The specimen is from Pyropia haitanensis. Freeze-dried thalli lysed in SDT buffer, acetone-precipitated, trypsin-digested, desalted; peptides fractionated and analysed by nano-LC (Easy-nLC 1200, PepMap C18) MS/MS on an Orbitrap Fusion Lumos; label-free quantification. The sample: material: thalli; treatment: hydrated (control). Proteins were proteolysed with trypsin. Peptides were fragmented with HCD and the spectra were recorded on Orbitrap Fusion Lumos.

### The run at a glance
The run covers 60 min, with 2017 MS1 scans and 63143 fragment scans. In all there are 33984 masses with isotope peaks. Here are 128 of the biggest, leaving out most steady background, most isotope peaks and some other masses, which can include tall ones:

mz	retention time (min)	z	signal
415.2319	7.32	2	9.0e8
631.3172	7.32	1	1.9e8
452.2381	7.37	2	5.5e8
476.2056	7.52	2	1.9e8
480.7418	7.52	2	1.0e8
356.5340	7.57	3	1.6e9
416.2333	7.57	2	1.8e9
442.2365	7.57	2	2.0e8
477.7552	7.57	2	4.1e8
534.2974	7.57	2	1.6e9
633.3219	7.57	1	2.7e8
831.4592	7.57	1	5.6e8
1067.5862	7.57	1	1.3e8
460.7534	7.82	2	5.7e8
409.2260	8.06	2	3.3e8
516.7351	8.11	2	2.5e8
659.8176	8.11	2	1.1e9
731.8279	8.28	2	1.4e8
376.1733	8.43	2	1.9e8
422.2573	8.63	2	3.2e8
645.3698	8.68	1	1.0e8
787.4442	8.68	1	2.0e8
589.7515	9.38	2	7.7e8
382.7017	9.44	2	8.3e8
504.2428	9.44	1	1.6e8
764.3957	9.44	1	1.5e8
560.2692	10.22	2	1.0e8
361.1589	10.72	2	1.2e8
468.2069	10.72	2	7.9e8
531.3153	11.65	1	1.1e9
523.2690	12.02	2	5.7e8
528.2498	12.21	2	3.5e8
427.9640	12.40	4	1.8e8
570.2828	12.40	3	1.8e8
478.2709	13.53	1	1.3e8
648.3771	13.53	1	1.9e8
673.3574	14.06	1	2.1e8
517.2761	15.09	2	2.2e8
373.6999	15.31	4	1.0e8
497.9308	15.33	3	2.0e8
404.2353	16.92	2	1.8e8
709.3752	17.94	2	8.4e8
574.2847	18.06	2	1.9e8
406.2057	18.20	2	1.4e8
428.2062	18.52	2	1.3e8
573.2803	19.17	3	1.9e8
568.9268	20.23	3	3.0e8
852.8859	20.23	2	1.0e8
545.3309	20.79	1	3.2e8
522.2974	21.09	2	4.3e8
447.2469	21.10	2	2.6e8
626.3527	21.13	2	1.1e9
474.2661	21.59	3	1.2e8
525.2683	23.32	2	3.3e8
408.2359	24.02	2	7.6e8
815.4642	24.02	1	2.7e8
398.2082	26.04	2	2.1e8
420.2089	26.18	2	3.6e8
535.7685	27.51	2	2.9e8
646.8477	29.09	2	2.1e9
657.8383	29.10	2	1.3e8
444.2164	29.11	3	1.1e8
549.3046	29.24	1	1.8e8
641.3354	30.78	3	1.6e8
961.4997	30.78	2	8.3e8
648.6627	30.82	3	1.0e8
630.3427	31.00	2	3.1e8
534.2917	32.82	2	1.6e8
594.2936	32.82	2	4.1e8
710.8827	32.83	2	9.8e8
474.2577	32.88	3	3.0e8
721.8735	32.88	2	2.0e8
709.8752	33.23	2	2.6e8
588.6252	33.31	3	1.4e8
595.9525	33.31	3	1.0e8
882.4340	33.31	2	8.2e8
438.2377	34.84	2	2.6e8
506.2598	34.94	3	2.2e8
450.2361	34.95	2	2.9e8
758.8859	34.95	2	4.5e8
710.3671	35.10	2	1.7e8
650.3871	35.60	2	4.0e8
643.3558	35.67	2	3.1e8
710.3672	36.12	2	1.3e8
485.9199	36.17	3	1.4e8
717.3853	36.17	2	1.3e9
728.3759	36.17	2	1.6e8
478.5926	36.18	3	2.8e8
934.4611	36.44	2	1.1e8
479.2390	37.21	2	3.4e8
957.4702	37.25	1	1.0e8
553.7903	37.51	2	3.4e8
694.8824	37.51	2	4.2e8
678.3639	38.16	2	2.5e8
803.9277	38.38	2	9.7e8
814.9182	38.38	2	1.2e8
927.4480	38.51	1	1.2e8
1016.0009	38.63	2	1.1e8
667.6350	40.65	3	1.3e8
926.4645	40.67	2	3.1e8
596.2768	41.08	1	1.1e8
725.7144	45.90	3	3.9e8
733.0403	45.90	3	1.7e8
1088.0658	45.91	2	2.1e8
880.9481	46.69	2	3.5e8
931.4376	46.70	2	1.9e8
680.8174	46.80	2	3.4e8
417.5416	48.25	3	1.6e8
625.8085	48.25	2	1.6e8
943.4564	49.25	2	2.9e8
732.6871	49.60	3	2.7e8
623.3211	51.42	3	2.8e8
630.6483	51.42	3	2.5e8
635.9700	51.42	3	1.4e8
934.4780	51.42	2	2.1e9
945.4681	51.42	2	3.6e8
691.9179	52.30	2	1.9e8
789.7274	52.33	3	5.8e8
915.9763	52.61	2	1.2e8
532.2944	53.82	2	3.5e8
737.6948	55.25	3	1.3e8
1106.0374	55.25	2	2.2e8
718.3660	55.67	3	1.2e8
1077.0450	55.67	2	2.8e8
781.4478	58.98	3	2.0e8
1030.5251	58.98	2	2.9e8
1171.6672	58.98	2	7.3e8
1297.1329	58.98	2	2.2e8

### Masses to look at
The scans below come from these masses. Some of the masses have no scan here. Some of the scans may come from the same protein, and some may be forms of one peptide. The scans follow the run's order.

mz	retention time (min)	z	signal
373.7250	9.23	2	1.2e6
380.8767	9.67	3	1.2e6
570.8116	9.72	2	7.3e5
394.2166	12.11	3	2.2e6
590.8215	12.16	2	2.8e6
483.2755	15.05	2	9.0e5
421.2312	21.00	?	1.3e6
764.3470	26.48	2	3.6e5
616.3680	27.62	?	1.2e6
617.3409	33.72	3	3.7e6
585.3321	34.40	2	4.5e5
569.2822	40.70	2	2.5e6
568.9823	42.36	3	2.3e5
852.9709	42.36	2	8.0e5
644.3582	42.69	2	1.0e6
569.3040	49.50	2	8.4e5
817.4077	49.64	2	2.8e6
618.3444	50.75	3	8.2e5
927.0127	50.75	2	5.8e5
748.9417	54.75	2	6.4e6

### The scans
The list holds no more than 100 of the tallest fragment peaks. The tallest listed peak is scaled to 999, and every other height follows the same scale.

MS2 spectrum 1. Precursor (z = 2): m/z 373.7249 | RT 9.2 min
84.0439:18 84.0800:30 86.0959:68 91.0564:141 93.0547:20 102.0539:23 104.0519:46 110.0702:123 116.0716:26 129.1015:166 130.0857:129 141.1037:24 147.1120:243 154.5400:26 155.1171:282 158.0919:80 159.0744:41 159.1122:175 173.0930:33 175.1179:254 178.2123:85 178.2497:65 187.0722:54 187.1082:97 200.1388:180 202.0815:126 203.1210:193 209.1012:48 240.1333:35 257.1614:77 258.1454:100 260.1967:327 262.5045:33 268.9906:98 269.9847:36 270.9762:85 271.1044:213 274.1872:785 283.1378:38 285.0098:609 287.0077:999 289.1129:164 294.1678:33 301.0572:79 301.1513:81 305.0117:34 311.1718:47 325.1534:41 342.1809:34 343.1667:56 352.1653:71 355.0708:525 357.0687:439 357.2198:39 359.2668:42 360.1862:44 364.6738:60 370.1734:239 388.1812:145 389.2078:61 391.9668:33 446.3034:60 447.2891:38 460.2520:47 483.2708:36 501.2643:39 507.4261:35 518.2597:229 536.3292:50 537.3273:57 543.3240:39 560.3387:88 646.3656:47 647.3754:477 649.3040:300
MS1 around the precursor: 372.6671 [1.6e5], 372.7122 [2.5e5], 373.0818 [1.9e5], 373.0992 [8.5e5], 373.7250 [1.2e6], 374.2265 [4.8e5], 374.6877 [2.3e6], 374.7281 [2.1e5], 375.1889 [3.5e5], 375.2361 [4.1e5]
Fragment annotation:
imm K-NH3 84.0800
imm L/I 86.0959
y(1)-H2O 129.1015
y(1)-NH3 130.0857
y(1) 147.1120
a(2) 159.1122
b(2) 187.1082
y(2) 260.1967
int. SNS-H2O 271.1044
b(3)-H2O 283.1378
int. SNS 289.1129
b(3) 301.1513
y(3) 359.2668
a(4) 360.1862
b(4)-H2O 370.1734
b(4) 388.1812
y(4) 446.3034
y(5)-NH3 543.3240
y(5) 560.3387
y(6) 647.3754
Rank 1: VSNSVIK, probability 0.99
Protein: Uncharacterized protein (I4F81_010330, A0ACC3CCD9, Pyropia yezoensis)

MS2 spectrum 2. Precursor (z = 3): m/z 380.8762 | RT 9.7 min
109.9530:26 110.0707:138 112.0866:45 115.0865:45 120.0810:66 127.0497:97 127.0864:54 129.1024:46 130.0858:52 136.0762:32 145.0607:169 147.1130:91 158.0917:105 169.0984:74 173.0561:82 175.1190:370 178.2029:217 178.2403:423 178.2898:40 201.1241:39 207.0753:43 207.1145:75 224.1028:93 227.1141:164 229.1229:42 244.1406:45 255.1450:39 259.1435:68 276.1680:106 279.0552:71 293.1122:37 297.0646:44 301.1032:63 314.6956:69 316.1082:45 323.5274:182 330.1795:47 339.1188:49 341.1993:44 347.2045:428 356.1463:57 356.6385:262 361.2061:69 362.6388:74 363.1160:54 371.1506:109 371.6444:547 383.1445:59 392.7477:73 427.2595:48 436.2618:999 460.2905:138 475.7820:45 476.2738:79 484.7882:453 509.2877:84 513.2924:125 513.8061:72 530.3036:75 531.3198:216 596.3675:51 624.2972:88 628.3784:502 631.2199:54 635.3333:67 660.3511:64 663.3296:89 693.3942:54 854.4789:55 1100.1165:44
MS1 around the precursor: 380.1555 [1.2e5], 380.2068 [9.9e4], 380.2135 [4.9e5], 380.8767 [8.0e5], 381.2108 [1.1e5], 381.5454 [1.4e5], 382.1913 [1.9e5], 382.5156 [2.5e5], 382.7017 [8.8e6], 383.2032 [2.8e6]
Fragment annotation:
imm R-NH3 112.0866
a(2) 145.0607
y(1)-NH3 158.0917
int. PA 169.0984
b(2) 173.0561
y(1) 175.1190
int. SR 244.1406
y(2)-NH3 259.1435
y(2) 276.1680
y(6)++ 314.6956
y(9)+++ 323.5274
y(3)-NH3 330.1795
y(3) 347.2045
y(7)++ 392.7477
y(8)-H2O++ 427.2595
y(8)++ 436.2618
y(4) 460.2905
y(9)-H2O++ 475.7820
y(9)-NH3++ 476.2738
y(9)++ 484.7882
int. PSRPA 509.2877
y(10)++ 513.2924
y(5) 531.3198
y(6) 628.3784
b(7)-H2O 663.3296
y(8)-NH3 854.4789
Rank 1: DGPSRPALATR, probability 0.99
Protein: Uncharacterized protein (I4F81_008494, A0ACC3C7D0, Pyropia yezoensis)

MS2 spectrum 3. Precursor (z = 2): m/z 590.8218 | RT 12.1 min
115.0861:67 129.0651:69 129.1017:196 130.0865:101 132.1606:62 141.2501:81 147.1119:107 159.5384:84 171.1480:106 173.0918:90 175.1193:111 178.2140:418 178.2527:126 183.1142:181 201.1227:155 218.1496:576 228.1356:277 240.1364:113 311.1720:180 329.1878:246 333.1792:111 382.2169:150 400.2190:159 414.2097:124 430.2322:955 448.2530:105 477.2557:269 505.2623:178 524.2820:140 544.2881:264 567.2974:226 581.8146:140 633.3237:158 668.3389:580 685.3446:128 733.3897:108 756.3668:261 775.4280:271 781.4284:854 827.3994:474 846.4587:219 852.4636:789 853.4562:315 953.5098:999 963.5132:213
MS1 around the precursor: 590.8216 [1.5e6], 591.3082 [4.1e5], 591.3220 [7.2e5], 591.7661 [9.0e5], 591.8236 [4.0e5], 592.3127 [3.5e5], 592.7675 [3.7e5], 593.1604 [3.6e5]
Fragment annotation:
b(2) 129.0651
y(1)-H2O 129.1017
y(1)-NH3 130.0865
y(1) 147.1119
int. TA 173.0918
y(2)-NH3 201.1227
y(2) 218.1496
b(3) 228.1356
b(4)-H2O 311.1720
b(4) 329.1878
y(3) 333.1792
b(5)-H2O 382.2169
b(5) 400.2190
y(4) 430.2322
y(9)++ 477.2557
y(5) 567.2974
p-H2O++ 581.8146
y(6) 668.3389
b(8)-H2O 733.3897
y(7) 781.4284
y(8) 852.4636
y(9) 953.5098
b(10) 963.5132
Rank 1: AGVTALTHPDAK, probability 0.99
Protein: Uncharacterized protein (I4F81_008494, A0ACC3C7D0, Pyropia yezoensis)

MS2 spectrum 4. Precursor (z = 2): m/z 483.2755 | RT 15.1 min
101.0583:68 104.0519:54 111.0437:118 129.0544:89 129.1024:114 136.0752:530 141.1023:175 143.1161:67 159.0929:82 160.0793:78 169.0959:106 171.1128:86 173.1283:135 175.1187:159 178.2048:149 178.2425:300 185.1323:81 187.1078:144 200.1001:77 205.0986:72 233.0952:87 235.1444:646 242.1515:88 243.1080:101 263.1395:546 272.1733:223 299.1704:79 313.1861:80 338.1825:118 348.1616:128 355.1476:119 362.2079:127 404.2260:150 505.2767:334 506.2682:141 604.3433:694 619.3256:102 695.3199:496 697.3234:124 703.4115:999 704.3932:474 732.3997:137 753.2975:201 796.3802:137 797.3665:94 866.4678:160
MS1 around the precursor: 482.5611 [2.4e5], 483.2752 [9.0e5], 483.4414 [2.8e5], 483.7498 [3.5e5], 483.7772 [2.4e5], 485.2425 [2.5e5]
Fragment annotation:
imm Y 136.0752
y(1) 175.1187
a(2) 235.1444
b(2) 263.1395
b(3) 362.2079
y(4) 404.2260
y(5) 505.2767
y(6) 604.3433
y(7) 703.4115
y(8) 866.4678
Rank 1: VYVVTGATR, probability 0.99
Protein: Uncharacterized protein (I4F81_002562, A0ACC3BQE4, Pyropia yezoensis)

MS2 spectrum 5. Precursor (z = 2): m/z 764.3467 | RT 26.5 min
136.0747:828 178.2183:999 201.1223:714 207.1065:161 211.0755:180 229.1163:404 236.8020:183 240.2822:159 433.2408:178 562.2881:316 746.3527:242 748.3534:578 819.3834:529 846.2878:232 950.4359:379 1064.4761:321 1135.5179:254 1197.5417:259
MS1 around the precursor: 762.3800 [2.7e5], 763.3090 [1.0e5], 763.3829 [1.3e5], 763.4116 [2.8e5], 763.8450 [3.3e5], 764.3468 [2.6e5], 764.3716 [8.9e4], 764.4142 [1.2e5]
Fragment annotation:
imm Y 136.0747
a(2) 201.1223
b(2) 229.1163
y(4) 433.2408
y(5) 562.2881
y(7) 748.3534
y(8) 819.3834
y(9) 950.4359
y(10) 1064.4761
y(11) 1135.5179
Rank 1: DLYANMAGEENATK at M+1, probability 0.99
Protein: Uncharacterized protein (I4F81_010937, A0ACC3CED5, Pyropia yezoensis)

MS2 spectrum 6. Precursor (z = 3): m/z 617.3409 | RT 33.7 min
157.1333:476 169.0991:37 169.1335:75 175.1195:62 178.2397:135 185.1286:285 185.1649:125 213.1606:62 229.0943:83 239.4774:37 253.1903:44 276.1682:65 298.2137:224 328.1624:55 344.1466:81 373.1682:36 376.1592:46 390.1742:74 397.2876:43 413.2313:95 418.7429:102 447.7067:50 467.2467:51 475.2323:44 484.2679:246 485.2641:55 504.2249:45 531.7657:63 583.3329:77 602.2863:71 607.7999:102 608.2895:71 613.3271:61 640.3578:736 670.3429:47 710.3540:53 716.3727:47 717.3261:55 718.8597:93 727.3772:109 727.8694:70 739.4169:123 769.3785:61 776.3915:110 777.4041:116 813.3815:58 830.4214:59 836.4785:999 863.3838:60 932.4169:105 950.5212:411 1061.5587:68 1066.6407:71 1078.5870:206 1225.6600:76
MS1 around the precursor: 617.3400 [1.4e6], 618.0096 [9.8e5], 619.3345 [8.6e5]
Fragment annotation:
a(2) 157.1333
y(1) 175.1195
b(2) 185.1286
int. IV-CO 185.1649
int. IV 213.1606
int. NN 229.0943
y(2) 276.1682
b(3) 298.2137
int. VNN 328.1624
b(4) 397.2876
y(3) 413.2313
y(8)++ 418.7429
y(9)-NH3++ 467.2467
int. VNNF 475.2323
y(4) 484.2679
int. NNFQ 504.2249
y(5) 583.3329
y(11)++ 613.3271
y(6) 640.3578
y(12)++ 670.3429
y(13)-NH3++ 718.8597
y(13)++ 727.3772
y(7) 739.4169
y(8) 836.4785
y(9) 950.5212
y(10)-NH3 1061.5587
y(10) 1078.5870
y(11) 1225.6600
Rank 1: AIIVNNFQNPVGVAHTR, probability 0.99
Protein: Uncharacterized protein (I4F81_008494, A0ACC3C7D0, Pyropia yezoensis)

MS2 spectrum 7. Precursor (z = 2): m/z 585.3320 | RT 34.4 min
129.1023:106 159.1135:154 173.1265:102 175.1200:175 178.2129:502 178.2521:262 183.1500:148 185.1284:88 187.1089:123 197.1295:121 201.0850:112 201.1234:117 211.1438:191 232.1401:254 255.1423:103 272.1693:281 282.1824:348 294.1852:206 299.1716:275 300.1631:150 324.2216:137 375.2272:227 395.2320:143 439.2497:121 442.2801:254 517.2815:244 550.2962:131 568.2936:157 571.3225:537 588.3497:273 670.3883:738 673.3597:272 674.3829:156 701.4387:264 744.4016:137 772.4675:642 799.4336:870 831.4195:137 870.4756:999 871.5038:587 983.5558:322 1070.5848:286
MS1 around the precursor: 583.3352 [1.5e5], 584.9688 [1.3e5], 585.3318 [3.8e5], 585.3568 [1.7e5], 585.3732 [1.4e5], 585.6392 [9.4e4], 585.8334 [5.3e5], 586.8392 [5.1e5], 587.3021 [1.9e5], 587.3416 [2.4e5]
Fragment annotation:
a(2) 159.1135
y(1) 175.1200
int. LA 185.1284
b(2) 187.1089
int. VP 197.1295
int. SL 201.1234
y(2)-NH3 255.1423
y(2) 272.1693
b(3)-H2O 282.1824
y(4) 442.2801
y(5) 571.3225
y(6) 670.3883
b(8) 799.4336
y(8) 870.4756
y(9) 983.5558
y(10) 1070.5848
Rank 1: VSLAEVEAVPR, probability 0.99
Protein: Uncharacterized protein (I4F81_010396, A0ACC3CCM0, Pyropia yezoensis)
Probably co-isolated: IGQVALSAAALR/2 at m/z 585.35, with b(3) 299.1716, y(6) 588.3497, y(7) 701.4387, y(8) 772.4675

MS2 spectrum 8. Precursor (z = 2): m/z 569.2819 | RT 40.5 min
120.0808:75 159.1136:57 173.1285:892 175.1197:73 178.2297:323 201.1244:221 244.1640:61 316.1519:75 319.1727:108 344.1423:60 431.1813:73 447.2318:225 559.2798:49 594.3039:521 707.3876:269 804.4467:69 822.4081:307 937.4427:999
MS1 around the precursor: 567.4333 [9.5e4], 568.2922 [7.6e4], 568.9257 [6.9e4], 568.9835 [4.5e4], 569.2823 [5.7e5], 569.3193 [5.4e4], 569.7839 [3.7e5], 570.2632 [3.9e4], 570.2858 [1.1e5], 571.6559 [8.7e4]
Fragment annotation:
imm F 120.0808
a(2) 173.1285
y(1) 175.1197
b(2) 201.1244
b(3) 316.1519
y(3) 319.1727
b(4) 431.1813
y(4) 447.2318
y(5) 594.3039
y(6) 707.3876
y(7) 822.4081
y(8) 937.4427
Rank 1: SLDDLFQSGR, probability 0.99
Protein: Uncharacterized protein (I4F81_010330, A0ACC3CCD9, Pyropia yezoensis)

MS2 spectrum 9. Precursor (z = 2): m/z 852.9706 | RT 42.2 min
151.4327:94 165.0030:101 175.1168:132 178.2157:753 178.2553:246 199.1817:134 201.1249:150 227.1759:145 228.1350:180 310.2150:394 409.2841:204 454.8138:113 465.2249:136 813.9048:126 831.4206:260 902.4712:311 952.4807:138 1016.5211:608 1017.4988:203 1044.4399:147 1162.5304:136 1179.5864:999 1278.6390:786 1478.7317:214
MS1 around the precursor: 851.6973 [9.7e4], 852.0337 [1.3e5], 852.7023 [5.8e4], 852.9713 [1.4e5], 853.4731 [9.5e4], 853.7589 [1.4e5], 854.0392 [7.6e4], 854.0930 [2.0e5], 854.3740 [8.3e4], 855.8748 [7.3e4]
Fragment annotation:
y(1) 175.1168
a(2) 199.1817
int. TV 201.1249
b(2) 227.1759
b(3)-H2O 310.2150
b(4)-H2O 409.2841
y(7) 831.4206
y(8) 902.4712
y(9) 1016.5211
y(10)-NH3 1162.5304
y(10) 1179.5864
y(11) 1278.6390
y(13) 1478.7317
Rank 1: LLTVVYNASNNELVR, probability 0.99
Protein: Uncharacterized protein (I4F81_010330, A0ACC3CCD9, Pyropia yezoensis)

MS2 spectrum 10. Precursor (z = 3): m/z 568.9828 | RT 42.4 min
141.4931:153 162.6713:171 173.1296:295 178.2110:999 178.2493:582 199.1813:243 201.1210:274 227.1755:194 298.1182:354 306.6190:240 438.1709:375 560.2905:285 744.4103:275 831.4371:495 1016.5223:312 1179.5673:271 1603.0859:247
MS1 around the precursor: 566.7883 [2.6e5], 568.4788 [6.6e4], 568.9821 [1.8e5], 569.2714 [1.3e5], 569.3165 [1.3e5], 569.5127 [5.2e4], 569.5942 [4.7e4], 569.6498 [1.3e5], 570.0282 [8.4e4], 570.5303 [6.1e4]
Same neutral mass as scan 9, at another charge and at about the same time. Recurring here: that scan's b(2), y(7), y(9) and y(10).
Fragment annotation:
a(2) 199.1813
b(2) 227.1755
y(6) 744.4103
y(7) 831.4371
y(9) 1016.5223
y(10) 1179.5673
Rank 1: LLTVVYNASNNELVR, probability 0.90
Protein: Uncharacterized protein (I4F81_010330, A0ACC3CCD9, Pyropia yezoensis)

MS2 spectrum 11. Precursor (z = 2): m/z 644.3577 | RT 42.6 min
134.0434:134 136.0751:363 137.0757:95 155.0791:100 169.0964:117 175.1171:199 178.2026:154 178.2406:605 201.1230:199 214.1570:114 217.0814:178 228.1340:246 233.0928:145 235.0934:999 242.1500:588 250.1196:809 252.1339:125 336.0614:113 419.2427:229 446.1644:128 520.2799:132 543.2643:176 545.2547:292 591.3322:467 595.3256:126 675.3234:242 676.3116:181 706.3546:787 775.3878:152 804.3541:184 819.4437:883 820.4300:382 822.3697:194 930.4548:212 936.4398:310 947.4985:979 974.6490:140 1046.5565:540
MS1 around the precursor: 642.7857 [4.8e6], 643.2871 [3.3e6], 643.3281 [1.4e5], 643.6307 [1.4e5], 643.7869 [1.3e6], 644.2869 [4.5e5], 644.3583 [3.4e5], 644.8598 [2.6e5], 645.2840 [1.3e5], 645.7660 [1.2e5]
Fragment annotation:
y(1) 175.1171
a(3) 214.1570
int. VQ 228.1340
b(3) 242.1500
y(3) 419.2427
y(4) 520.2799
y(5) 591.3322
y(6) 706.3546
y(7) 819.4437
y(8)-NH3 930.4548
y(8) 947.4985
y(9) 1046.5565
Rank 1: GAIVQIDATPFR, probability 0.99
Protein: Uncharacterized protein (I4F81_010330, A0ACC3CCD9, Pyropia yezoensis)

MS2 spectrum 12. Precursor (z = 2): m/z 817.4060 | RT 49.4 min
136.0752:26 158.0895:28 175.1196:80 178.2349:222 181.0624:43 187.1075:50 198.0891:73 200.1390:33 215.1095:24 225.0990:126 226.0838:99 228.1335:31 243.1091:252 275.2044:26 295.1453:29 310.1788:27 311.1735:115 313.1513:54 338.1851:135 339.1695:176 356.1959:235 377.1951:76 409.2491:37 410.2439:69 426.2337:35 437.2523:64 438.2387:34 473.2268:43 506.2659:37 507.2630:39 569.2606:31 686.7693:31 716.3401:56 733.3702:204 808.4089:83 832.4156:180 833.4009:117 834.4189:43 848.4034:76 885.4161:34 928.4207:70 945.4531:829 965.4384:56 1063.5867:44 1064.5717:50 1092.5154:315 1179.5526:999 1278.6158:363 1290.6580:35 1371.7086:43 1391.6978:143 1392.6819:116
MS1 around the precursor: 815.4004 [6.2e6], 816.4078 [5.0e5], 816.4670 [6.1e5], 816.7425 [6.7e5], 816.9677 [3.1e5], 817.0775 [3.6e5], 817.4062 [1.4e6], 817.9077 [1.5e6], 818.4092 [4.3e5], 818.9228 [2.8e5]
Fragment annotation:
y(1)-NH3 158.0895
y(1) 175.1196
int. VS 187.1075
int. NL-CO 200.1390
b(2)-H2O 225.0990
b(2)-NH3 226.0838
int. NL 228.1335
b(2) 243.1091
b(3)-H2O 338.1851
b(3)-NH3 339.1695
b(3) 356.1959
y(3) 377.1951
b(4)-H2O 437.2523
b(4)-NH3 438.2387
y(8)++ 473.2268
int. PDNLE 569.2606
y(6)-NH3 716.3401
y(6) 733.3702
p-H2O++ 808.4089
y(7) 848.4034
y(8)-NH3 928.4207
y(8) 945.4531
y(9) 1092.5154
y(10) 1179.5526
y(11) 1278.6158
y(12) 1391.6978
Rank 1: QNLVSFPDNLEAMR, probability 0.99
Protein: Ferredoxin-thioredoxin reductase, catalytic chain (ftrB, M9PQR5, Pyropia haitanensis)

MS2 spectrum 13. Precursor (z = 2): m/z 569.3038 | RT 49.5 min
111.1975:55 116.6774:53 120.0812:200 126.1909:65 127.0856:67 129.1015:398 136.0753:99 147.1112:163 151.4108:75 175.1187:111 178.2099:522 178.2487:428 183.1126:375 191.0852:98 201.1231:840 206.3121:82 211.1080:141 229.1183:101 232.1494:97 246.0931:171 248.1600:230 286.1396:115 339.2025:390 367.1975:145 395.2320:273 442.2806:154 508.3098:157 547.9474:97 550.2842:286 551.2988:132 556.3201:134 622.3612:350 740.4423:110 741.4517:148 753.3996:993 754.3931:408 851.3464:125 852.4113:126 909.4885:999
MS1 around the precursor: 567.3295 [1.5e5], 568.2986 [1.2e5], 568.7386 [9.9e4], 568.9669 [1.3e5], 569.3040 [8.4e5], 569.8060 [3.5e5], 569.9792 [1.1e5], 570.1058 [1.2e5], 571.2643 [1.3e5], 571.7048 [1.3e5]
Fragment annotation:
imm F 120.0812
y(1)-H2O 129.1015
y(1) 147.1112
a(2) 201.1231
b(2)-H2O 211.1080
b(2) 229.1183
int. MN 246.0931
y(2) 248.1600
b(3) 286.1396
b(4)-H2O 367.1975
y(3) 395.2320
y(4) 508.3098
y(5) 622.3612
y(6) 753.3996
y(8) 909.4885
Rank 1: EVGVMNLFTK, probability 0.99
Protein: Uncharacterized protein (I4F81_010937, A0ACC3CED5, Pyropia yezoensis)

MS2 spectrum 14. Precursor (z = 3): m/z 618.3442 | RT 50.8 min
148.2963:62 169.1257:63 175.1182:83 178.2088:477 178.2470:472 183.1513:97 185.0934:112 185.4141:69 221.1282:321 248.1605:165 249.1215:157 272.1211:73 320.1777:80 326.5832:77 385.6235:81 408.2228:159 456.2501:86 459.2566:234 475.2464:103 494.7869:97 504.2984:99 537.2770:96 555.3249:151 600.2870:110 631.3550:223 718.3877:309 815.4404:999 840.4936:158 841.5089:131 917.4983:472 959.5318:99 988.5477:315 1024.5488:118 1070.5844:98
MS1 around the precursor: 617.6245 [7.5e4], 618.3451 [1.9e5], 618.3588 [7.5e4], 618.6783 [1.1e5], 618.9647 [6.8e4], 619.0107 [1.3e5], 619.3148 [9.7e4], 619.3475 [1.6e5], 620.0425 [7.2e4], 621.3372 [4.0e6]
Fragment annotation:
y(1) 175.1182
b(3) 272.1211
y(9)++ 408.2228
b(5) 456.2501
y(7) 631.3550
y(8) 718.3877
y(9) 815.4404
y(12) 1070.5844
Rank 1: VGDLAVVEAALPSGVSGGVR, probability 0.90
Protein: Uncharacterized protein (I4F81_010396, A0ACC3CCM0, Pyropia yezoensis)

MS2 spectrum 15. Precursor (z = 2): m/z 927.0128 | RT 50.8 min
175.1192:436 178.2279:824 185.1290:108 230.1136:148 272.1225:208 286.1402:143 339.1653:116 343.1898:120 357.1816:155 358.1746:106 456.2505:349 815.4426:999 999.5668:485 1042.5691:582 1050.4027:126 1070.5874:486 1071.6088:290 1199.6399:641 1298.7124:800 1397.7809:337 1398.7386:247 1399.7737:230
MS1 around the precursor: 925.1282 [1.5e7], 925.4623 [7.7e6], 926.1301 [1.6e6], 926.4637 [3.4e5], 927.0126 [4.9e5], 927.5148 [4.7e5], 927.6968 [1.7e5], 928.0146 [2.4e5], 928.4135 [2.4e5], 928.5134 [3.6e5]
Same neutral mass as scan 14, at another charge and at about the same time. Recurring here: scan 14's b(3), b(5), y(1), y(9) and y(12).
Fragment annotation:
y(1) 175.1192
int. LA 185.1290
b(3) 272.1225
int. GDL 286.1402
b(5) 456.2505
y(9) 815.4426
y(11) 999.5668
y(12) 1070.5874
y(13) 1199.6399
y(14) 1298.7124
y(15) 1397.7809
Rank 1: VGDLAVVEAALPSGVSGGVR, probability 0.90
Protein: Uncharacterized protein (I4F81_010396, A0ACC3CCM0, Pyropia yezoensis)

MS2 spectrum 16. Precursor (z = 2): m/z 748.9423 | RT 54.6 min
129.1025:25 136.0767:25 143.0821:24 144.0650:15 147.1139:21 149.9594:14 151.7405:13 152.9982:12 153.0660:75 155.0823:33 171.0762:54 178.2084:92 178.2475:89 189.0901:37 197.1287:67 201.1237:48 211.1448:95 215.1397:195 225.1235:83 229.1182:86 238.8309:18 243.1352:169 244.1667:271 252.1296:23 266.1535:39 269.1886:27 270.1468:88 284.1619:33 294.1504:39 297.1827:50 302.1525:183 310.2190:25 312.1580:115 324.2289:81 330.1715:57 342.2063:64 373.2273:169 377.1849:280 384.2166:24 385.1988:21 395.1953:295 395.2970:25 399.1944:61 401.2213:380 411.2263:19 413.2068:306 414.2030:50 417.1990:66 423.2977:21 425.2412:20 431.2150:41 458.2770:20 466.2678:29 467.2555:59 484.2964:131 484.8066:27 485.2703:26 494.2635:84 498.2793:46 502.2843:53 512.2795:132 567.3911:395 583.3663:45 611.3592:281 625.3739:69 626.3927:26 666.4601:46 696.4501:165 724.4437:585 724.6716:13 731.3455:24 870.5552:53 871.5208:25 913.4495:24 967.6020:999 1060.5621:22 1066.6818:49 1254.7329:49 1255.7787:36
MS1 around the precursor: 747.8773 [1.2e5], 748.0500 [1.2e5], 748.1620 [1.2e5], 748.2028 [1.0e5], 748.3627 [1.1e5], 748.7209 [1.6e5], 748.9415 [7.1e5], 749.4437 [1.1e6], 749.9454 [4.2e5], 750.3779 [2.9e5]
Fragment annotation:
y(1)-H2O 129.1025
y(1) 147.1139
int. PG 155.0823
int. ST-H2O 171.0762
int. ST 189.0901
int. VP 197.1287
int. LS 201.1237
int. PL 211.1448
a(2) 215.1397
b(2)-H2O 225.1235
b(2) 243.1352
y(2) 244.1667
int. PGF 302.1525
b(3)-H2O 312.1580
int. PLI 324.2289
b(3) 330.1715
int. VPGF 401.2213
b(4)-H2O 413.2068
int. VPLI 423.2977
b(4) 431.2150
b(5)-H2O 512.2795
y(5) 567.3911
int. PGFVPL 611.3592
y(6) 666.4601
y(8) 870.5552
y(9) 967.6020
y(10) 1066.6818
Rank 1: ELSTVPGFVPLIPK, probability 0.99
Protein: Uncharacterized protein (I4F81_008494, A0ACC3C7D0, Pyropia yezoensis)

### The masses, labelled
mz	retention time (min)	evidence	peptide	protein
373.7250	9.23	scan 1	VSNSVIK	Uncharacterized protein (A0ACC3CCD9)
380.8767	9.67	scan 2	DGPSRPALATR	Uncharacterized protein (A0ACC3C7D0)
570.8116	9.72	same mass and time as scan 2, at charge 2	DGPSRPALATR	Uncharacterized protein (A0ACC3C7D0)
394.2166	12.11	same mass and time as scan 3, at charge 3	AGVTALTHPDAK	Uncharacterized protein (A0ACC3C7D0)
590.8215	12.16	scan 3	AGVTALTHPDAK	Uncharacterized protein (A0ACC3C7D0)
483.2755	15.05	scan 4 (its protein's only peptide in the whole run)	VYVVTGATR	Uncharacterized protein (A0ACC3BQE4) (rests on one peptide)
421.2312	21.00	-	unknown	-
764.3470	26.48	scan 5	DLYANMAGEENATK at M+1	Uncharacterized protein (A0ACC3CED5)
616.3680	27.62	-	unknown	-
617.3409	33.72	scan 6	AIIVNNFQNPVGVAHTR	Uncharacterized protein (A0ACC3C7D0)
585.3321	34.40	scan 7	VSLAEVEAVPR	Uncharacterized protein (A0ACC3CCM0)
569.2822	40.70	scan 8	SLDDLFQSGR	Uncharacterized protein (A0ACC3CCD9)
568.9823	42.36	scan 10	LLTVVYNASNNELVR	Uncharacterized protein (A0ACC3CCD9)
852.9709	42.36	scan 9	LLTVVYNASNNELVR	Uncharacterized protein (A0ACC3CCD9)
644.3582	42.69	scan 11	GAIVQIDATPFR	Uncharacterized protein (A0ACC3CCD9)
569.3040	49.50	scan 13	EVGVMNLFTK	Uncharacterized protein (A0ACC3CED5)
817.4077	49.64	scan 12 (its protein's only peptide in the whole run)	QNLVSFPDNLEAMR	ftrB (rests on one peptide)
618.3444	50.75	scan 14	VGDLAVVEAALPSGVSGGVR	Uncharacterized protein (A0ACC3CCM0)
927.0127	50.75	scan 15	VGDLAVVEAALPSGVSGGVR	Uncharacterized protein (A0ACC3CCM0)
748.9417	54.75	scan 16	ELSTVPGFVPLIPK	Uncharacterized protein (A0ACC3C7D0)

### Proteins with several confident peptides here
- Scans 1, 8, 9, 10 and 11: 4 peptides of Uncharacterized protein (I4F81_010330, A0ACC3CCD9, Pyropia yezoensis). These scans cover residues 78-92, 99-110, 137-143 and 157-166 of its 206 residues.
- Scans 2, 3, 6 and 16: 4 peptides of Uncharacterized protein (I4F81_008494, A0ACC3C7D0, Pyropia yezoensis). These scans cover residues 13-23, 184-200, 297-308 and 328-341 of its 423 residues.
- Scans 5 and 13: 2 peptides of Uncharacterized protein (I4F81_010937, A0ACC3CED5, Pyropia yezoensis). These scans cover residues 157-170 and 321-330 of its 365 residues.
- Scans 7, 14 and 15: 2 peptides of Uncharacterized protein (I4F81_010396, A0ACC3CCM0, Pyropia yezoensis). These scans cover residues 76-95 and 149-159 of its 262 residues.